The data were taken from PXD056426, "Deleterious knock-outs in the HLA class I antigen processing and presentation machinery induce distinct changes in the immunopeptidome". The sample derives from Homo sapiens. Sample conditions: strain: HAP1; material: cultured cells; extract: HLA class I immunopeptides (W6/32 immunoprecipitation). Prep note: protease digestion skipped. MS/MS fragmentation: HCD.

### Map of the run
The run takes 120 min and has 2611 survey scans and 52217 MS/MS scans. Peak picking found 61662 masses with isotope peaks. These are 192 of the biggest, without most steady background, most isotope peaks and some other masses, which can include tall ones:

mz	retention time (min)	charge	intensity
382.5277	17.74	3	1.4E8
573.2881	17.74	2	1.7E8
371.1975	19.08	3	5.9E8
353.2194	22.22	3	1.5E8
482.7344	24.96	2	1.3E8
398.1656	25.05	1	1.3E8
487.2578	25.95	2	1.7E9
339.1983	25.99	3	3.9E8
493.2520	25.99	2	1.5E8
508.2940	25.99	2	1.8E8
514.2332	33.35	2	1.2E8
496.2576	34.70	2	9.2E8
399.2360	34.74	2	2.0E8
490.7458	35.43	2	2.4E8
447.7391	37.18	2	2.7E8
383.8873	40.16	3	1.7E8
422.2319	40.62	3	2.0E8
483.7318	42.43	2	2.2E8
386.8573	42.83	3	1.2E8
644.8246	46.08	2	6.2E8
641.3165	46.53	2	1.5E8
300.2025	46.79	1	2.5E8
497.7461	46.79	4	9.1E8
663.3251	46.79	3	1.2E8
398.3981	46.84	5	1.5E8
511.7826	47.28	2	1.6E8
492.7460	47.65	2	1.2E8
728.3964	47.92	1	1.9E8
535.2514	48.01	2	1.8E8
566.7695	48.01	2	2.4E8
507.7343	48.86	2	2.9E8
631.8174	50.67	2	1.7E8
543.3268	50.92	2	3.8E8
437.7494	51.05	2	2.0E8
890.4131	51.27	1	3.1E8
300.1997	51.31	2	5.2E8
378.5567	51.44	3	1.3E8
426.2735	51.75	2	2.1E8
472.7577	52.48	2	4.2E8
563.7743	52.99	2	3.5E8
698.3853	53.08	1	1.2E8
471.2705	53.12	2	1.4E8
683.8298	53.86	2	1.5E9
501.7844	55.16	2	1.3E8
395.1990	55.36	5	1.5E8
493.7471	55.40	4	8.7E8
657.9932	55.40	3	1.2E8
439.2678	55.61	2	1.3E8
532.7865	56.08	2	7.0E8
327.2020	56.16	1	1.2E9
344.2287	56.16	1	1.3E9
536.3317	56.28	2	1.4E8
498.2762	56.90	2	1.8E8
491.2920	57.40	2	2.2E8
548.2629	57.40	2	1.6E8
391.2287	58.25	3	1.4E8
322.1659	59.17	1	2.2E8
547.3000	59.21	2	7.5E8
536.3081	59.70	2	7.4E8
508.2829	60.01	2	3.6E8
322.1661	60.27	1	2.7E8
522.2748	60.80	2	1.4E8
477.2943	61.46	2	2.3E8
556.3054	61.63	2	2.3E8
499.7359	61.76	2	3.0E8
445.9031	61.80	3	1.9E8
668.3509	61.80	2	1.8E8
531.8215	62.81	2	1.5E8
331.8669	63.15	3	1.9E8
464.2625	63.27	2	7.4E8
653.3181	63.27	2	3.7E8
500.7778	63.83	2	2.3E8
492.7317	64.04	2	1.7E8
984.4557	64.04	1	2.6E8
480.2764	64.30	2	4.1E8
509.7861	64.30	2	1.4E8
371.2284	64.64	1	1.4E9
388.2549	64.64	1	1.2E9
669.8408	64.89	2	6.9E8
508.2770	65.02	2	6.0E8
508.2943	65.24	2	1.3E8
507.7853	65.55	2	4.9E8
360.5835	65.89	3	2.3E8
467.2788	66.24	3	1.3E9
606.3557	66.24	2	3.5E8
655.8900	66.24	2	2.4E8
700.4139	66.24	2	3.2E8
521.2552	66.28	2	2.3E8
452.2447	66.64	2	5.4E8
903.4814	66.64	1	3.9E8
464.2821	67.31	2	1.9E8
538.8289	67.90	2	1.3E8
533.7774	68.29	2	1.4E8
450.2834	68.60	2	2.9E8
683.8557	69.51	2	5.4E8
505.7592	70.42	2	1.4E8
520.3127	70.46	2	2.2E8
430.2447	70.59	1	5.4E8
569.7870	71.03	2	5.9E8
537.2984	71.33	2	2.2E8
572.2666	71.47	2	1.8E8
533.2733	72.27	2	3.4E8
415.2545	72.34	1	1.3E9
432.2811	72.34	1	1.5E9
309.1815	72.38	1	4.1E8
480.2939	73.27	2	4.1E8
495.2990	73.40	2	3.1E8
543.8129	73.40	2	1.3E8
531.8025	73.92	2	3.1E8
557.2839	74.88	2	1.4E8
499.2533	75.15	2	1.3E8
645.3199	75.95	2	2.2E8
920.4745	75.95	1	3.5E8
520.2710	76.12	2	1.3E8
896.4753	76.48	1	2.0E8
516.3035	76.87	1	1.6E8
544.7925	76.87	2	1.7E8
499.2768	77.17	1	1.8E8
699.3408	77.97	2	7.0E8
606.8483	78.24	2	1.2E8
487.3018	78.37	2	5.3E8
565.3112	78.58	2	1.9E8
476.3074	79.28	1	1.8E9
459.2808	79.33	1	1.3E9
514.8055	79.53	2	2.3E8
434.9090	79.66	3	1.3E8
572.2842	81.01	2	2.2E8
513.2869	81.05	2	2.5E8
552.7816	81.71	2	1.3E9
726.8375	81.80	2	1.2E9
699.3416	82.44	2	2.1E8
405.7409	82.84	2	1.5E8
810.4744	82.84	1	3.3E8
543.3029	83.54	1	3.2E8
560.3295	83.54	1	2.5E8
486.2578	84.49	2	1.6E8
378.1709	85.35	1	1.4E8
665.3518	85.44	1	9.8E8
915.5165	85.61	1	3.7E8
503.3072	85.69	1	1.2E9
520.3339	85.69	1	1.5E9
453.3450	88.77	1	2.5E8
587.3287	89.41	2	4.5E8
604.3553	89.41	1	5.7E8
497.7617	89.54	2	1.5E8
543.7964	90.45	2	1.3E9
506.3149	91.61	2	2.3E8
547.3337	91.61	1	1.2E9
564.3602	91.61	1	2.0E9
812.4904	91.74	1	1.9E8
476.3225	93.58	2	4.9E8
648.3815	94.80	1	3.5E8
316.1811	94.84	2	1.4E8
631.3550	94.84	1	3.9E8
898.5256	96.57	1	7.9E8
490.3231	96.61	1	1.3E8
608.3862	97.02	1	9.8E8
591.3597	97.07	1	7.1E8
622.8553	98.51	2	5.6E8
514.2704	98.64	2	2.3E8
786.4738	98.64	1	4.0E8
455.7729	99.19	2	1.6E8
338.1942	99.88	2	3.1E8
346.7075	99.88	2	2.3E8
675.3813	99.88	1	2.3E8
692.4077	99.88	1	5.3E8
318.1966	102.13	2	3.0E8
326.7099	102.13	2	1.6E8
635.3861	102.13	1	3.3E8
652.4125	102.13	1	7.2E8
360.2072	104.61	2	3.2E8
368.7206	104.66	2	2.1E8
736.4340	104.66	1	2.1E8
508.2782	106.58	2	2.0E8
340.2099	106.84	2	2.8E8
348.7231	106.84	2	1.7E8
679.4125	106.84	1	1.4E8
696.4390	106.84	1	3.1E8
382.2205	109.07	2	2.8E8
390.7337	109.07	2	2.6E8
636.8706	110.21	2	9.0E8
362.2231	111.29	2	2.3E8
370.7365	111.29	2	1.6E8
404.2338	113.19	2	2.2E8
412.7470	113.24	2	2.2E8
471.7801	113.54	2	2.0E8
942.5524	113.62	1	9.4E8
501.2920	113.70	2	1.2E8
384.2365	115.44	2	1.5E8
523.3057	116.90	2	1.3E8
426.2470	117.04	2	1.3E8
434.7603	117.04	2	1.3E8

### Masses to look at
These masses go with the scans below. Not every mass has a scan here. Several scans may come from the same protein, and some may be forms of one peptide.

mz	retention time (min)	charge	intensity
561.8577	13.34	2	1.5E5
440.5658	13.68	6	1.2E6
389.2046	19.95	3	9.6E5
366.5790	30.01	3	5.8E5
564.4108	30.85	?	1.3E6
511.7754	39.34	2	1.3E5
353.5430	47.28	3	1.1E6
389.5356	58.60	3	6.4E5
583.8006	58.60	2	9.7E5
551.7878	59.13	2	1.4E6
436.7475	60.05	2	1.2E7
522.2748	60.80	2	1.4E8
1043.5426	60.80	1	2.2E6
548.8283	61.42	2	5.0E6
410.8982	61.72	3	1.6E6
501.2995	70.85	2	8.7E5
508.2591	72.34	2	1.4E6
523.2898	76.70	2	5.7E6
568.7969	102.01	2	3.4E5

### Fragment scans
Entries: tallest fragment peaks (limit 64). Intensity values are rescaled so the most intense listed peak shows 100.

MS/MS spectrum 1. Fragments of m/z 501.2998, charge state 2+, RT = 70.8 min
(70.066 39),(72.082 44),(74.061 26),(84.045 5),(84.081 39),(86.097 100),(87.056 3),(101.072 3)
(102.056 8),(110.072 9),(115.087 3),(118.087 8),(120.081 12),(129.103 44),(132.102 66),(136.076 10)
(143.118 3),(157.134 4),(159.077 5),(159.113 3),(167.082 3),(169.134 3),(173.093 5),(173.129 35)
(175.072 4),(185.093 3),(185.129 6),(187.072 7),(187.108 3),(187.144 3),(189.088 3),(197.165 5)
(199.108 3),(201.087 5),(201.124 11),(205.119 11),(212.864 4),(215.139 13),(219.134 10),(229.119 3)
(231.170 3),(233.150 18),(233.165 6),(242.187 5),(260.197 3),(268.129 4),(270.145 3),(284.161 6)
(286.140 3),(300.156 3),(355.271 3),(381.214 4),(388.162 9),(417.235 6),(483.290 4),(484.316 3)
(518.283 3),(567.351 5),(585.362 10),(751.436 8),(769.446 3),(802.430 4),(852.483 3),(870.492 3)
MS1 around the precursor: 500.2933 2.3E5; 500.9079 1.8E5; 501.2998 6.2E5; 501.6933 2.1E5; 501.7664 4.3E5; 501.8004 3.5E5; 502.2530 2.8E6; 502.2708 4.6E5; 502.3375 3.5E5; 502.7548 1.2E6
Rank 1: KLLETPSTL, 99%
Fragment assignments:
| m/z | ion |
|---|---|
| 132.102 | y_1 |
| 233.150 | y_2 |
| 417.235 | y_4 |
| 518.283 | y_5 |
| 242.187 | b_2 |
| 355.271 | b_3 |
| 484.316 | b_4 |
| 585.362 | b_5 |
| 769.446 | b_7 |
| 870.492 | b_8 |
| 215.139 | y_2-H2O |
| 567.351 | b_5-H2O |
| 751.436 | b_7-H2O |
| 852.483 | b_8-H2O |
| 167.082 | internal-PS-H2O |
| 185.093 | internal-PS |
| 189.088 | internal-ST |
| 199.108 | internal-TP |
| 268.129 | internal-TPS-H2O |
| 286.140 | internal-TPS |
| 70.066 | P immonium |
| 74.061 | T immonium |
| 84.045 | E-H2O immonium |
| 84.081 | K-NH3 immonium |
| 86.097 | L/I immonium |
| 102.056 | E immonium |

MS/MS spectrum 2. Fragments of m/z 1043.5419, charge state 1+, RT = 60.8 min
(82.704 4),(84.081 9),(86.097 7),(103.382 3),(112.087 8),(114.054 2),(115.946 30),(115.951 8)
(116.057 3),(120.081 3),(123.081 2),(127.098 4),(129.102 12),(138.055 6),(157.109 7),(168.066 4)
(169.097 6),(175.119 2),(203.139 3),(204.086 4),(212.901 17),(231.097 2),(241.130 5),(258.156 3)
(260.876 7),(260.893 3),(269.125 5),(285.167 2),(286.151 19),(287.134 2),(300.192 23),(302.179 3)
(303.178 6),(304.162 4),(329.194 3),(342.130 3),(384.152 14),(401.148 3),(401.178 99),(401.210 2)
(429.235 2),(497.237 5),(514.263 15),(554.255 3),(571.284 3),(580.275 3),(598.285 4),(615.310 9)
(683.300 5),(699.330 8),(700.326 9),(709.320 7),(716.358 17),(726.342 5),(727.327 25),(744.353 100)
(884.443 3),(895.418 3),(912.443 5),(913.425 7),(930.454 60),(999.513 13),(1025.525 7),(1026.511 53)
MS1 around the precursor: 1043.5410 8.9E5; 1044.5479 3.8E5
Rank 1: REDITEPAI, 99%
Fragment assignments:
| m/z | ion |
|---|---|
| 203.139 | y_2 |
| 300.192 | y_3 |
| 429.235 | y_4 |
| 286.151 | b_2 |
| 401.178 | b_3 |
| 514.263 | b_4 |
| 615.310 | b_5 |
| 744.353 | b_6 |
| 912.443 | b_8 |
| 497.237 | b_4-NH3 |
| 598.285 | b_5-NH3 |
| 726.342 | b_6-H2O |
| 727.327 | b_6-NH3 |
| 895.418 | b_8-NH3 |
| 258.156 | a_2 |
| 716.358 | a_6 |
| 884.443 | a_8 |
| 1025.525 | p-H2O |
| 1026.511 | p-NH3 |
| 169.097 | internal-PA |
| 231.097 | internal-TE |
| 86.097 | L/I immonium |
| 112.087 | R-NH3 immonium |

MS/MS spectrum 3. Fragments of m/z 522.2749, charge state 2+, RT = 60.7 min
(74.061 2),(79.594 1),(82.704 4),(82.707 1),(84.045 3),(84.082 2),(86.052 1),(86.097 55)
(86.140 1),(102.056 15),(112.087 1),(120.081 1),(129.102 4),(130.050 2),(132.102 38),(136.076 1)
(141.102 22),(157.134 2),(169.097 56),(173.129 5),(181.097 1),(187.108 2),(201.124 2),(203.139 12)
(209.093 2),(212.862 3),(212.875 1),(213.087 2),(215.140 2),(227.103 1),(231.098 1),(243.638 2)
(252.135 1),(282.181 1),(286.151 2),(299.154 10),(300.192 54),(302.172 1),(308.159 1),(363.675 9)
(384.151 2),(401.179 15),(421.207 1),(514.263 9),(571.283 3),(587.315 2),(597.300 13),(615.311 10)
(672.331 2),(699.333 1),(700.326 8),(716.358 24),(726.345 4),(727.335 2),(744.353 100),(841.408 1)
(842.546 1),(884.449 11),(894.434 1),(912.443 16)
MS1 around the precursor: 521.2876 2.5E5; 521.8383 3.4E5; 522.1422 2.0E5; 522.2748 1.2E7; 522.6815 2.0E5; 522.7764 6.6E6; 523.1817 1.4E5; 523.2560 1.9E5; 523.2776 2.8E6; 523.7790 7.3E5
The same neutral mass as scan 2, in a different charge state and at about the same time. The peaks in common include scan 2's b_2, b_3, b_4, b_5, b_6, b_8, y_2 and y_3.
Rank 1: REDITEPAI, 99%
Fragment assignments:
| m/z | ion |
|---|---|
| 132.102 | y_1 |
| 203.139 | y_2 |
| 300.192 | y_3 |
| 286.151 | b_2 |
| 401.179 | b_3 |
| 514.263 | b_4 |
| 615.311 | b_5 |
| 308.159 | b_5^2+ |
| 744.353 | b_6 |
| 841.408 | b_7 |
| 421.207 | b_7^2+ |
| 912.443 | b_8 |
| 282.181 | y_3-H2O |
| 384.151 | b_3-NH3 |
| 597.300 | b_5-H2O |
| 299.154 | b_5-H2O^2+ |
| 726.345 | b_6-H2O |
| 363.675 | b_6-H2O^2+ |
| 894.434 | b_8-H2O |
| 587.315 | a_5 |
| 716.358 | a_6 |
| 884.449 | a_8 |
| 141.102 | internal-PA-CO |
| 169.097 | internal-PA |
| 209.093 | internal-EP-H2O |
| 213.087 | internal-TE-H2O |
| 215.140 | internal-IT |
| 227.103 | internal-EP |
| 231.098 | internal-TE |
| 74.061 | T immonium |
| 84.045 | E-H2O immonium |
| 86.097 | L/I immonium |
| 102.056 | E immonium |
| 112.087 | R-NH3 immonium |

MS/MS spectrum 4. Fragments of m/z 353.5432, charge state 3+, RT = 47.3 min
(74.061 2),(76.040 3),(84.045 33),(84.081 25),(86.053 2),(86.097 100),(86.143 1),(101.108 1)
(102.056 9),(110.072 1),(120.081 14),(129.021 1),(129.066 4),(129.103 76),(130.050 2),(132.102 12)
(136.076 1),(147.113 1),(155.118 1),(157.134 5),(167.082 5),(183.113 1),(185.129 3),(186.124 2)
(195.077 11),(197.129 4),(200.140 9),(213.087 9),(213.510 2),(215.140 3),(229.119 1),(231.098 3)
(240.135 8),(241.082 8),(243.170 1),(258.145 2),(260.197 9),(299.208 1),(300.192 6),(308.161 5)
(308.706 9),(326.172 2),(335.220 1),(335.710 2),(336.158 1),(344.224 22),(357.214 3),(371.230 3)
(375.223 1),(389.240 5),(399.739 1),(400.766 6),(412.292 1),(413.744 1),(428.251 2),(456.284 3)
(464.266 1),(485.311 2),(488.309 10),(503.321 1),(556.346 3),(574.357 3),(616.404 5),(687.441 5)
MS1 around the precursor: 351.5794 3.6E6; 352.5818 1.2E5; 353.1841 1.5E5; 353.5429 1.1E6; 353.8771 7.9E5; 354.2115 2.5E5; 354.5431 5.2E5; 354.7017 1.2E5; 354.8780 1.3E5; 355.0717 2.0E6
Rank 1: EEIAKVEKL, 99%
Fragment assignments:
| m/z | ion |
|---|---|
| 132.102 | y_1 |
| 260.197 | y_2 |
| 389.240 | y_3 |
| 488.309 | y_4 |
| 616.404 | y_5 |
| 308.706 | y_5^2+ |
| 687.441 | y_6 |
| 344.224 | y_6^2+ |
| 400.766 | y_7^2+ |
| 464.266 | b_8^2+ |
| 243.170 | y_2-NH3 |
| 371.230 | y_3-H2O |
| 300.192 | y_5-NH3^2+ |
| 335.220 | y_6-H2O^2+ |
| 335.710 | y_6-NH3^2+ |
| 456.284 | y_8-H2O^2+ |
| 241.082 | b_2-H2O |
| 102.056 | a_1 |
| 231.098 | a_2 |
| 157.134 | internal-IA-CO |
| 185.129 | internal-IA |
| 200.140 | internal-AK |
| 229.119 | internal-VE |
| 240.135 | internal-EK-H2O |
| 258.145 | internal-EK |
| 299.208 | internal-AKV |
| 357.214 | internal-KVE |
| 412.292 | internal-IAKV |
| 428.251 | internal-AKVE |
| 485.311 | internal-KVEK |
| 84.045 | E-H2O immonium |
| 84.081 | K-NH3 immonium |
| 86.097 | L/I immonium |
| 101.108 | K immonium |

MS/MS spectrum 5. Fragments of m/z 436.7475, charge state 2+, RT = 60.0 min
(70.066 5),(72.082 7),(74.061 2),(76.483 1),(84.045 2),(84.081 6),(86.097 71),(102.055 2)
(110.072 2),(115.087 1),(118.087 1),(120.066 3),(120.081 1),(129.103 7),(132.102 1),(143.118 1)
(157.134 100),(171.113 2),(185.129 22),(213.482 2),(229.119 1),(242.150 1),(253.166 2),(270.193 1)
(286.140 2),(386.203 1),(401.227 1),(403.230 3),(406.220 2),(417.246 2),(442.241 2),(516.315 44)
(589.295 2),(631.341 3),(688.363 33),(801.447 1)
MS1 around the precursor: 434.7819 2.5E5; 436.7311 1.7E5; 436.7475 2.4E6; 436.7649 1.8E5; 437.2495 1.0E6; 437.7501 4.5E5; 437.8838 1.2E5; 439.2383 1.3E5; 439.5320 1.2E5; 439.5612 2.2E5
Rank 1: ALGDIREV, 99%
Fragment assignments:
| m/z | ion |
|---|---|
| 118.087 | y_1 |
| 403.230 | y_3 |
| 516.315 | y_4 |
| 631.341 | y_5 |
| 688.363 | y_6 |
| 801.447 | y_7 |
| 401.227 | y_7^2+ |
| 185.129 | b_2 |
| 242.150 | b_3 |
| 229.119 | y_2-H2O |
| 386.203 | y_3-NH3 |
| 157.134 | a_2 |
| 143.118 | internal-LG-CO |
| 171.113 | internal-LG |
| 270.193 | internal-IR |
| 286.140 | internal-LGD |
| 442.241 | internal-GDIR |
| 72.082 | V immonium |
| 84.045 | E-H2O immonium |
| 86.097 | L/I immonium |
| 102.055 | E immonium |

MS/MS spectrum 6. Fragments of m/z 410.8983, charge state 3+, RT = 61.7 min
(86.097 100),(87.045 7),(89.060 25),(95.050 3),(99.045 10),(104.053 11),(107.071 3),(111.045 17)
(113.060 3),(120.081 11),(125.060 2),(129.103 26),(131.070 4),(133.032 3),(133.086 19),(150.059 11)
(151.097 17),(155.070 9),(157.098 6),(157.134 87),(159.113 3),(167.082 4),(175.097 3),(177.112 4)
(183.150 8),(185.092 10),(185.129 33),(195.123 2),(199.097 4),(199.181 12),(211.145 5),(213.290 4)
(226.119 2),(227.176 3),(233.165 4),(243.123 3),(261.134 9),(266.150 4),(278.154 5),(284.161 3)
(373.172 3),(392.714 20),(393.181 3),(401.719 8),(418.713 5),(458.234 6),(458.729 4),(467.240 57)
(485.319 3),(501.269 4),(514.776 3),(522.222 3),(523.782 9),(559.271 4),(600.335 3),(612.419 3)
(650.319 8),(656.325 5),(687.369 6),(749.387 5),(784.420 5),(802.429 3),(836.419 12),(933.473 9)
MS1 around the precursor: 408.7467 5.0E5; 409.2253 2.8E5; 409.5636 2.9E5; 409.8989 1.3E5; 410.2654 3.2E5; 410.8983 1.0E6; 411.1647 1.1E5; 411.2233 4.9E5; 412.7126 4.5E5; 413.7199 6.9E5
Rank 1: ALLPSVKEDKM, 99%
Fragment assignments:
| m/z | ion |
|---|---|
| 150.059 | y_1 |
| 278.154 | y_2 |
| 393.181 | y_3 |
| 522.222 | y_4 |
| 650.319 | y_5 |
| 749.387 | y_6 |
| 836.419 | y_7 |
| 418.713 | y_7^2+ |
| 933.473 | y_8 |
| 467.240 | y_8^2+ |
| 523.782 | y_9^2+ |
| 185.129 | b_2 |
| 458.234 | y_8-H2O^2+ |
| 458.729 | y_8-NH3^2+ |
| 514.776 | y_9-H2O^2+ |
| 157.134 | a_2 |
| 157.098 | internal-PS-CO |
| 167.082 | internal-PS-H2O |
| 183.150 | internal-LP-CO |
| 185.092 | internal-PS |
| 199.181 | internal-LL-CO |
| 211.145 | internal-LP |
| 227.176 | internal-LL |
| 266.150 | internal-PSV-H2O |
| 284.161 | internal-PSV |
| 373.172 | internal-KED |
| 501.269 | internal-KEDK |
| 656.325 | internal-PSVKED |
| 86.097 | L/I immonium |
| 104.053 | M immonium |

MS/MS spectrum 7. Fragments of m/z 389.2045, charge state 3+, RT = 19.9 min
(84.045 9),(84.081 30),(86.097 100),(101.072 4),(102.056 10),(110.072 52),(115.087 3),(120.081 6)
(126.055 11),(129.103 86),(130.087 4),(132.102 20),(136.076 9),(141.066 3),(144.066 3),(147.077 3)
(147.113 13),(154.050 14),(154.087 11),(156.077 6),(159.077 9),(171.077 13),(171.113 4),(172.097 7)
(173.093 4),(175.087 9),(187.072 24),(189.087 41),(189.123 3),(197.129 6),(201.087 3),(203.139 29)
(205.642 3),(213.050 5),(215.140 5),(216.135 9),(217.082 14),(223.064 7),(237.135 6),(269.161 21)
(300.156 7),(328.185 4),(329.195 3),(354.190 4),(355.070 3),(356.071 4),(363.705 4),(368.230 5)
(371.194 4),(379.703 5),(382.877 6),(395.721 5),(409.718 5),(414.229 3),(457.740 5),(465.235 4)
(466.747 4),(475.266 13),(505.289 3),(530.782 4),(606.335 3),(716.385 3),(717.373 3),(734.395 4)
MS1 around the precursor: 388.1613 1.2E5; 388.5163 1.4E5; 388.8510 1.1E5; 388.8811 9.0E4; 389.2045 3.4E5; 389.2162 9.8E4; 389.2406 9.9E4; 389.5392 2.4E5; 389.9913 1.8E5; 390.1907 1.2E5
Rank 1: SESKQTHVHL, 99%
Fragment assignments:
| m/z | ion |
|---|---|
| 132.102 | y_1 |
| 269.161 | y_2 |
| 368.230 | y_3 |
| 505.289 | y_4 |
| 606.335 | y_5 |
| 734.395 | y_6 |
| 475.266 | y_8^2+ |
| 217.082 | b_2 |
| 716.385 | y_6-H2O |
| 717.373 | y_6-NH3 |
| 466.747 | y_8-NH3^2+ |
| 530.782 | y_9-H2O^2+ |
| 189.087 | a_2 |
| 84.045 | E-H2O immonium |
| 84.081 | K-NH3 immonium |
| 86.097 | L/I immonium |
| 101.072 | Q immonium |
| 102.056 | E immonium |
| 110.072 | H immonium |

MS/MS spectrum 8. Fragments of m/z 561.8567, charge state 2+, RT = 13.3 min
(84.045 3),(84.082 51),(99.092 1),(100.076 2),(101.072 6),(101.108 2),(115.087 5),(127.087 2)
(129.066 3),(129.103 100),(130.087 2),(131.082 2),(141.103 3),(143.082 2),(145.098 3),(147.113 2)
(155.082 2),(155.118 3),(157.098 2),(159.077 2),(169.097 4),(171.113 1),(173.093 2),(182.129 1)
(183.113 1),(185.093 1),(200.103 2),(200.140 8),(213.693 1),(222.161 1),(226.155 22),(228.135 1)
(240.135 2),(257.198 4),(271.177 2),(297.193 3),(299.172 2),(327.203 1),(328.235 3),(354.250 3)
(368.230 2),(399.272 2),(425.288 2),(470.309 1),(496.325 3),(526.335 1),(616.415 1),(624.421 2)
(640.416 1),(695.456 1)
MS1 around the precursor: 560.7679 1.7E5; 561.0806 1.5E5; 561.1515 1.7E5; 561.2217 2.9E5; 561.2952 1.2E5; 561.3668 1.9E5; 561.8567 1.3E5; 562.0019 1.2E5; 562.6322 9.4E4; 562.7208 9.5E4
Rank 1: no reliable match

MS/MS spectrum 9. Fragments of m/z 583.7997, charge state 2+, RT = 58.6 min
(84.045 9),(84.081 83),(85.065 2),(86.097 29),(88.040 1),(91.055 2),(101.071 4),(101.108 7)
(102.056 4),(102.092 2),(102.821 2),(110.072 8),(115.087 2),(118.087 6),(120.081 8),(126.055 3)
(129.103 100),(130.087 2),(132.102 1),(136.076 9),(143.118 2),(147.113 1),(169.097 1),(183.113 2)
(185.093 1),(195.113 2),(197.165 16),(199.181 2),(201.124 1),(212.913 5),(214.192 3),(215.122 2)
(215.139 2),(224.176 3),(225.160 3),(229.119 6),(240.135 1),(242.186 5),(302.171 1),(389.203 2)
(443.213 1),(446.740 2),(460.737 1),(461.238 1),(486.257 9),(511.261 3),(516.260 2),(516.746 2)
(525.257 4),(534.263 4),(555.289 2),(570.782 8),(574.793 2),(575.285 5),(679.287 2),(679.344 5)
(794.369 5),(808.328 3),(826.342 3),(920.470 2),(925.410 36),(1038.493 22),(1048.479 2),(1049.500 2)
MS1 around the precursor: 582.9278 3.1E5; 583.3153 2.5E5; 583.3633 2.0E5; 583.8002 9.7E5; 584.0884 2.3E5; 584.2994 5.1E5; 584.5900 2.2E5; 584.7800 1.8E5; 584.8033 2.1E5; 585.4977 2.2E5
Rank 1: KIMDRFEEV, 99%
Fragment assignments:
| m/z | ion |
|---|---|
| 118.087 | y_1 |
| 679.344 | y_5 |
| 794.369 | y_6 |
| 925.410 | y_7 |
| 1038.493 | y_8 |
| 242.186 | b_2 |
| 920.470 | b_7 |
| 460.737 | b_7^2+ |
| 1049.500 | b_8 |
| 525.257 | b_8^2+ |
| 229.119 | y_2-H2O |
| 224.176 | b_2-H2O |
| 225.160 | b_2-NH3 |
| 516.746 | b_8-NH3^2+ |
| 101.108 | a_1 |
| 214.192 | a_2 |
| 574.793 | p-H2O^2+ |
| 575.285 | p-NH3^2+ |
| 516.260 | internal-IMDR |
| 84.045 | E-H2O immonium |
| 84.081 | K-NH3 immonium |
| 86.097 | L/I immonium |
| 88.040 | D immonium |
| 102.056 | E immonium |
| 120.081 | F immonium |
| 461.238 | b_7^2+ 13C |

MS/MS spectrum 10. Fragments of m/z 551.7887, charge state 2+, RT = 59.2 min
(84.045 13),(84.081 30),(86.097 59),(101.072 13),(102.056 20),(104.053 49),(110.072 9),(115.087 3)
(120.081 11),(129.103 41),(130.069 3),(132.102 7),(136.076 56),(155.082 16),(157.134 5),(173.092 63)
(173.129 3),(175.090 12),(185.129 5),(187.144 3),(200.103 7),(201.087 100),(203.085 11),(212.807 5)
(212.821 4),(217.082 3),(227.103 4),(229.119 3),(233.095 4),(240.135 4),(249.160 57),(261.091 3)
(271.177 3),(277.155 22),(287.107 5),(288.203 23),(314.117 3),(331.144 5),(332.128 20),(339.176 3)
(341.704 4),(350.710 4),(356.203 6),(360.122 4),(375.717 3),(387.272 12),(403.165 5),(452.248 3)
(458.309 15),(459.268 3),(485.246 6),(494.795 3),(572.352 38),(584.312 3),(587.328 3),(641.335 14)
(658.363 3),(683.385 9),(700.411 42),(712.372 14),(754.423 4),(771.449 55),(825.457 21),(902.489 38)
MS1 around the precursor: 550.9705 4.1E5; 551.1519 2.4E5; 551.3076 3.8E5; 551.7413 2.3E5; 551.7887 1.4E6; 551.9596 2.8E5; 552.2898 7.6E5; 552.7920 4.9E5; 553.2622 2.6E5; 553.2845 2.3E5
Rank 1: AEMAQNAVRL, 99%
Fragment assignments:
| m/z | ion |
|---|---|
| 132.102 | y_1 |
| 288.203 | y_2 |
| 387.272 | y_3 |
| 458.309 | y_4 |
| 572.352 | y_5 |
| 700.411 | y_6 |
| 350.710 | y_6^2+ |
| 771.449 | y_7 |
| 902.489 | y_8 |
| 201.087 | b_2 |
| 332.128 | b_3 |
| 403.165 | b_4 |
| 271.177 | y_2-NH3 |
| 683.385 | y_6-NH3 |
| 754.423 | y_7-NH3 |
| 314.117 | b_3-H2O |
| 173.092 | a_2 |
| 175.090 | internal-MA-CO |
| 200.103 | internal-AQ |
| 203.085 | internal-MA |
| 233.095 | internal-EM-CO |
| 261.091 | internal-EM |
| 331.144 | internal-MAQ |
| 84.045 | E-H2O immonium |
| 86.097 | L/I immonium |
| 101.072 | Q immonium |
| 102.056 | E immonium |
| 104.053 | M immonium |

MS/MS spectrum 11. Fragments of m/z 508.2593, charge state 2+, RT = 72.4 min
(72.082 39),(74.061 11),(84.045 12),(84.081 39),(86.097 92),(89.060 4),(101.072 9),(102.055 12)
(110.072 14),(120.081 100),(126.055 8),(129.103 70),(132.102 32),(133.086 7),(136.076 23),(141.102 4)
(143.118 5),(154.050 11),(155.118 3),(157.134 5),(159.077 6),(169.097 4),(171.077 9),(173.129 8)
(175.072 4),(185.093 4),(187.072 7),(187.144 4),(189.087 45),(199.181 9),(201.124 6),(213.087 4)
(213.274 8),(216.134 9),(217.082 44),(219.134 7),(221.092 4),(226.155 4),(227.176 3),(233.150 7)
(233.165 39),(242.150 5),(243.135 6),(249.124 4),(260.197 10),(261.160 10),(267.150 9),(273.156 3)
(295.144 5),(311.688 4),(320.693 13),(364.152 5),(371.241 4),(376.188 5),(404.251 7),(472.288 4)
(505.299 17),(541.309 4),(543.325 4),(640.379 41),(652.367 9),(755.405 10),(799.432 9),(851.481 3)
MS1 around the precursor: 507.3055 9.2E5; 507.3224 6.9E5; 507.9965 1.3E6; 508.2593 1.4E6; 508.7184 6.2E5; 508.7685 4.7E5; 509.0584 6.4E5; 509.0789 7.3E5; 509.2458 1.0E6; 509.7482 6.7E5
Rank 1: SEFFTGSKL, 99%
Fragment assignments:
| m/z | ion |
|---|---|
| 132.102 | y_1 |
| 260.197 | y_2 |
| 404.251 | y_4 |
| 505.299 | y_5 |
| 652.367 | y_6 |
| 799.432 | y_7 |
| 217.082 | b_2 |
| 364.152 | b_3 |
| 189.087 | a_2 |
| 273.156 | internal-GSK |
| 74.061 | T immonium |
| 84.045 | E-H2O immonium |
| 84.081 | K-NH3 immonium |
| 86.097 | L/I immonium |
| 102.055 | E immonium |
| 120.081 | F immonium |

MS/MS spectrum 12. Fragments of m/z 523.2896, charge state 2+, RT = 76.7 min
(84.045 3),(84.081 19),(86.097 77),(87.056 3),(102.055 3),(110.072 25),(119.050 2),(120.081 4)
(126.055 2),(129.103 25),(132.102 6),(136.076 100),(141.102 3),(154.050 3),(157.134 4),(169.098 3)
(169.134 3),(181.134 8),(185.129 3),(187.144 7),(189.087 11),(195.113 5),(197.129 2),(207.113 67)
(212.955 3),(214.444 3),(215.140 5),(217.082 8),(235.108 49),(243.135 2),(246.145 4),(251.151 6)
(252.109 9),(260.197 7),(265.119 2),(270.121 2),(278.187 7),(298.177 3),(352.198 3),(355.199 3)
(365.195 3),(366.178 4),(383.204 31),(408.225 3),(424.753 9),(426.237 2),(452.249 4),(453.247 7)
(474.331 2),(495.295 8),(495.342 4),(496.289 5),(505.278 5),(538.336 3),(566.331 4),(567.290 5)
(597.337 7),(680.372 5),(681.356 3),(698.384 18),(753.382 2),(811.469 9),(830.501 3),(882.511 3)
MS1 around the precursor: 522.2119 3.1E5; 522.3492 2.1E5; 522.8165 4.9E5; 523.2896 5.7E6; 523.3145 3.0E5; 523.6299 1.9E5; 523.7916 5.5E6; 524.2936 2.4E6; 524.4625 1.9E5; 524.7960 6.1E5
Rank 1: YAITTLHNL, 99%
Fragment assignments:
| m/z | ion |
|---|---|
| 132.102 | y_1 |
| 246.145 | y_2 |
| 383.204 | y_3 |
| 496.289 | y_4 |
| 597.337 | y_5 |
| 698.384 | y_6 |
| 811.469 | y_7 |
| 882.511 | y_8 |
| 235.108 | b_2 |
| 365.195 | y_3-H2O |
| 366.178 | y_3-NH3 |
| 680.372 | y_6-H2O |
| 681.356 | y_6-NH3 |
| 207.113 | a_2 |
| 157.134 | internal-AI-CO |
| 185.129 | internal-AI |
| 187.144 | internal-IT-CO |
| 197.129 | internal-IT-H2O |
| 215.140 | internal-IT |
| 251.151 | internal-LH |
| 252.109 | internal-HN |
| 352.198 | internal-TLH |
| 453.247 | internal-TTLH |
| 86.097 | L/I immonium |
| 87.056 | N immonium |
| 110.072 | H immonium |
| 136.076 | Y immonium |

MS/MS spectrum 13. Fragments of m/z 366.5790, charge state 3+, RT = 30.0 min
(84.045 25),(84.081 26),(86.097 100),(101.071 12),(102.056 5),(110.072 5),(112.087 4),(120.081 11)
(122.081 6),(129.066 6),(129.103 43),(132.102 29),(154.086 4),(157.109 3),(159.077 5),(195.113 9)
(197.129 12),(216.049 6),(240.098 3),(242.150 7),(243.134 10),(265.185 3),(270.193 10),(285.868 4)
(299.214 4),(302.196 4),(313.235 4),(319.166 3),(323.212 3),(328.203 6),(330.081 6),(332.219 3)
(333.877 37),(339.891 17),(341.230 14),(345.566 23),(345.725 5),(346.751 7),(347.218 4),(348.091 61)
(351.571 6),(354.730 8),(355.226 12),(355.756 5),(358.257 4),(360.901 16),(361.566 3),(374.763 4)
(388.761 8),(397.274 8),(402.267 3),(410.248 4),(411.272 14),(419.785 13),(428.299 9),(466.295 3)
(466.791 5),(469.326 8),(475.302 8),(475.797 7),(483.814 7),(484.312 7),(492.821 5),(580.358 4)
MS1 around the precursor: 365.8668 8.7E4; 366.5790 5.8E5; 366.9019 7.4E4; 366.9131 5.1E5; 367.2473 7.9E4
Rank 1: RLAKKLQQL, 99%
Fragment assignments:
| m/z | ion |
|---|---|
| 132.102 | y_1 |
| 270.193 | b_2 |
| 341.230 | b_3 |
| 469.326 | b_4 |
| 299.214 | b_5^2+ |
| 355.756 | b_6^2+ |
| 419.785 | b_7^2+ |
| 483.814 | b_8^2+ |
| 242.150 | y_2-H2O |
| 243.134 | y_2-NH3 |
| 346.751 | b_6-H2O^2+ |
| 411.272 | b_7-NH3^2+ |
| 475.302 | b_8-NH3^2+ |
| 313.235 | a_3 |
| 360.901 | p-NH3^3+ |
| 84.045 | Q-NH3 immonium |
| 84.081 | K-NH3 immonium |
| 86.097 | L/I immonium |
| 101.071 | Q immonium |
| 112.087 | R-NH3 immonium |
| 484.312 | b_8^2+ 13C |

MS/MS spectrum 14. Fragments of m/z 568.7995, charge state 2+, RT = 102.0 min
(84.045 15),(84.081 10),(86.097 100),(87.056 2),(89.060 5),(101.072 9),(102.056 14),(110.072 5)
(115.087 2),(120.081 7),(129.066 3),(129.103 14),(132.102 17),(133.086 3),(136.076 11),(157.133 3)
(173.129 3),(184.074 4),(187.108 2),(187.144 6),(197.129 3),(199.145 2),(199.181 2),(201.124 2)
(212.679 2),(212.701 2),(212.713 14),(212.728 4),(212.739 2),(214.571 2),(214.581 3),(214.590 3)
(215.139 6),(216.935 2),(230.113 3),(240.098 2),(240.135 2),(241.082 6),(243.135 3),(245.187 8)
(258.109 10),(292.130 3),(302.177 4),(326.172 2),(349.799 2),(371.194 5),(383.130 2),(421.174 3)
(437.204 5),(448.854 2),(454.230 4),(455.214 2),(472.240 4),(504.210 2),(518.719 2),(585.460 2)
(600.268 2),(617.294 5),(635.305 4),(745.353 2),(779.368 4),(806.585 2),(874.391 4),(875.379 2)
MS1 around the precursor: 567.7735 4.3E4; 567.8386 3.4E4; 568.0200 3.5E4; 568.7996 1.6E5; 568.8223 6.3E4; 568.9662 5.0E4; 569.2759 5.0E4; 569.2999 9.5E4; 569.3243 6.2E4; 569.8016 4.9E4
Rank 1: QELTYQELL, 99%
Fragment assignments:
| m/z | ion |
|---|---|
| 132.102 | y_1 |
| 245.187 | y_2 |
| 258.109 | b_2 |
| 371.194 | b_3 |
| 472.240 | b_4 |
| 635.305 | b_5 |
| 240.098 | b_2-H2O |
| 241.082 | b_2-NH3 |
| 454.230 | b_4-H2O |
| 455.214 | b_4-NH3 |
| 617.294 | b_5-H2O |
| 745.353 | b_6-H2O |
| 874.391 | b_7-H2O |
| 875.379 | b_7-NH3 |
| 101.072 | a_1 |
| 230.113 | a_2 |
| 187.144 | internal-LT-CO |
| 197.129 | internal-LT-H2O |
| 215.139 | internal-LT |
| 243.135 | internal-EL |
| 292.130 | internal-YQ |
| 421.174 | internal-YQE |
| 84.045 | E-H2O immonium |
| 86.097 | L/I immonium |
| 102.056 | E immonium |
| 136.076 | Y immonium |

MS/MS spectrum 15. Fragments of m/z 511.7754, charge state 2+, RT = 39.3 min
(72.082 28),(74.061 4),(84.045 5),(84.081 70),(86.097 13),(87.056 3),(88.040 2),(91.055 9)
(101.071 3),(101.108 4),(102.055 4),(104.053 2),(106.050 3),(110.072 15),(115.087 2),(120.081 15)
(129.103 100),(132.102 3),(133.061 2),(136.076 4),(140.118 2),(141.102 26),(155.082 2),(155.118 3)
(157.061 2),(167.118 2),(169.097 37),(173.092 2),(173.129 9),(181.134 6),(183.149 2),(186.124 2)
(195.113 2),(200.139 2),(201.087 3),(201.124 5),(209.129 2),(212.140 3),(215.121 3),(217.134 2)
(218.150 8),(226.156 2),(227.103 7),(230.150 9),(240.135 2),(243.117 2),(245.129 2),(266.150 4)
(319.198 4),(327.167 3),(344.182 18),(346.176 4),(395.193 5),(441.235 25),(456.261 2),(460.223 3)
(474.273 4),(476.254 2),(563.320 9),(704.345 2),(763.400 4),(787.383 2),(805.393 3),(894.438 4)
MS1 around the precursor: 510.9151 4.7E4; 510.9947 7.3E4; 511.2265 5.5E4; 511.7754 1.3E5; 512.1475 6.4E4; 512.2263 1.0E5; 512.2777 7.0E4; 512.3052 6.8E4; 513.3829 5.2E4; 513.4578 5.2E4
Rank 1: KMAEPFTKA, 90%
Fragment assignments:
| m/z | ion |
|---|---|
| 218.150 | y_2 |
| 319.198 | y_3 |
| 563.320 | y_5 |
| 763.400 | y_7 |
| 894.438 | y_8 |
| 460.223 | b_4 |
| 704.345 | b_6 |
| 805.393 | b_7 |
| 200.139 | y_2-H2O |
| 201.124 | y_2-NH3 |
| 243.117 | b_2-NH3 |
| 787.383 | b_7-H2O |
| 101.108 | a_1 |
| 74.061 | T immonium |
| 84.045 | E-H2O immonium |
| 84.081 | K-NH3 immonium |
| 102.055 | E immonium |
| 104.053 | M immonium |
| 120.081 | F immonium |

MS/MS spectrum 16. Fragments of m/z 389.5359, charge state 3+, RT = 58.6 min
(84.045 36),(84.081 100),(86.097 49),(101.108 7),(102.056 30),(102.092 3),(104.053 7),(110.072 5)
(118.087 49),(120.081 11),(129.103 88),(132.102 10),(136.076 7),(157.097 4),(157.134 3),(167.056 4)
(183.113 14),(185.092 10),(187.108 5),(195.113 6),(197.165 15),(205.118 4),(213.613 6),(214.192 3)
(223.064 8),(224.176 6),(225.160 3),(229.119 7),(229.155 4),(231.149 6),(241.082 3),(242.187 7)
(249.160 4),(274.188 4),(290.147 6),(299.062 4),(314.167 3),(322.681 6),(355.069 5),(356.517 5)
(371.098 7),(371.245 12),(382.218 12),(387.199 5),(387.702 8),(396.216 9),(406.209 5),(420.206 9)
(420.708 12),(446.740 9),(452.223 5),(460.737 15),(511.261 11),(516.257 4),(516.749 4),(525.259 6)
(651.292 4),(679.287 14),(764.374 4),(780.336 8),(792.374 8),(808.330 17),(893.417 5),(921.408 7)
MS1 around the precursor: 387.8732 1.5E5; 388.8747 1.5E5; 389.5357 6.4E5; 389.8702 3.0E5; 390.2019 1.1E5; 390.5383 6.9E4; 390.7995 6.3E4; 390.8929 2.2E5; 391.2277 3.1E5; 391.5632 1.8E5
The same neutral mass as scan 9, in a different charge state and at about the same time. The peaks in common include scan 9's b_2, b_7^2+, b_8^2+ and y_1.
Rank 1: KIMDRFEEV, 99%
Fragment assignments:
| m/z | ion |
|---|---|
| 118.087 | y_1 |
| 242.187 | b_2 |
| 322.681 | b_5^2+ |
| 396.216 | b_6^2+ |
| 460.737 | b_7^2+ |
| 525.259 | b_8^2+ |
| 229.119 | y_2-H2O |
| 224.176 | b_2-H2O |
| 225.160 | b_2-NH3 |
| 314.167 | b_5-NH3^2+ |
| 387.702 | b_6-NH3^2+ |
| 452.223 | b_7-NH3^2+ |
| 516.257 | b_8-H2O^2+ |
| 516.749 | b_8-NH3^2+ |
| 101.108 | a_1 |
| 214.192 | a_2 |
| 84.045 | E-H2O immonium |
| 84.081 | K-NH3 immonium |
| 86.097 | L/I immonium |
| 102.056 | E immonium |
| 104.053 | M immonium |
| 120.081 | F immonium |

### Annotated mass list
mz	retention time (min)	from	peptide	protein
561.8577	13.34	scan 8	unlabelled	-
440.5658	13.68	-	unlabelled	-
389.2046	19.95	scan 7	SESKQTHVHL	KBTBD2
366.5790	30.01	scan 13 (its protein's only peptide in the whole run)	RLAKKLQQL	MB21D2 (rests on one peptide)
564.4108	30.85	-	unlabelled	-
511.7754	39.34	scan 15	KMAEPFTKA	XPO5
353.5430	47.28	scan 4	EEIAKVEKL	TMED10
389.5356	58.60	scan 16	KIMDRFEEV	TACC3
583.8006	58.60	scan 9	KIMDRFEEV	TACC3
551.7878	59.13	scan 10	AEMAQNAVRL	CTNNB1
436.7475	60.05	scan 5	ALGDIREV	ANKRD40
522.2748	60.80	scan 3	REDITEPAI	CTNNB1
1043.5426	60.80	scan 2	REDITEPAI	CTNNB1
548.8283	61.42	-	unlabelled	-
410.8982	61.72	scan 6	ALLPSVKEDKM	EXTL2
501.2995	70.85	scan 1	KLLETPSTL	EXOC2
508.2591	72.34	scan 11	SEFFTGSKL	SDF4
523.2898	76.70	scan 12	YAITTLHNL	CTNNB1 (or a close relative)
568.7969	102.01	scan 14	QELTYQELL	ANKRD40

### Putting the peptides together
- Scans 2, 3, 10 and 12: 3 peptides of Catenin beta-1 (CTNNB1, P35222). These scans cover residues 254-262, 457-465 and 478-487 of its 781 residues. 1 of the peptides could also come from a close relative.
- Scans 5 and 14: 2 peptides of Ankyrin repeat domain-containing protein 40 (ANKRD40, Q6AI12). These scans cover residues 19-26 and 285-293 of its 368 residues.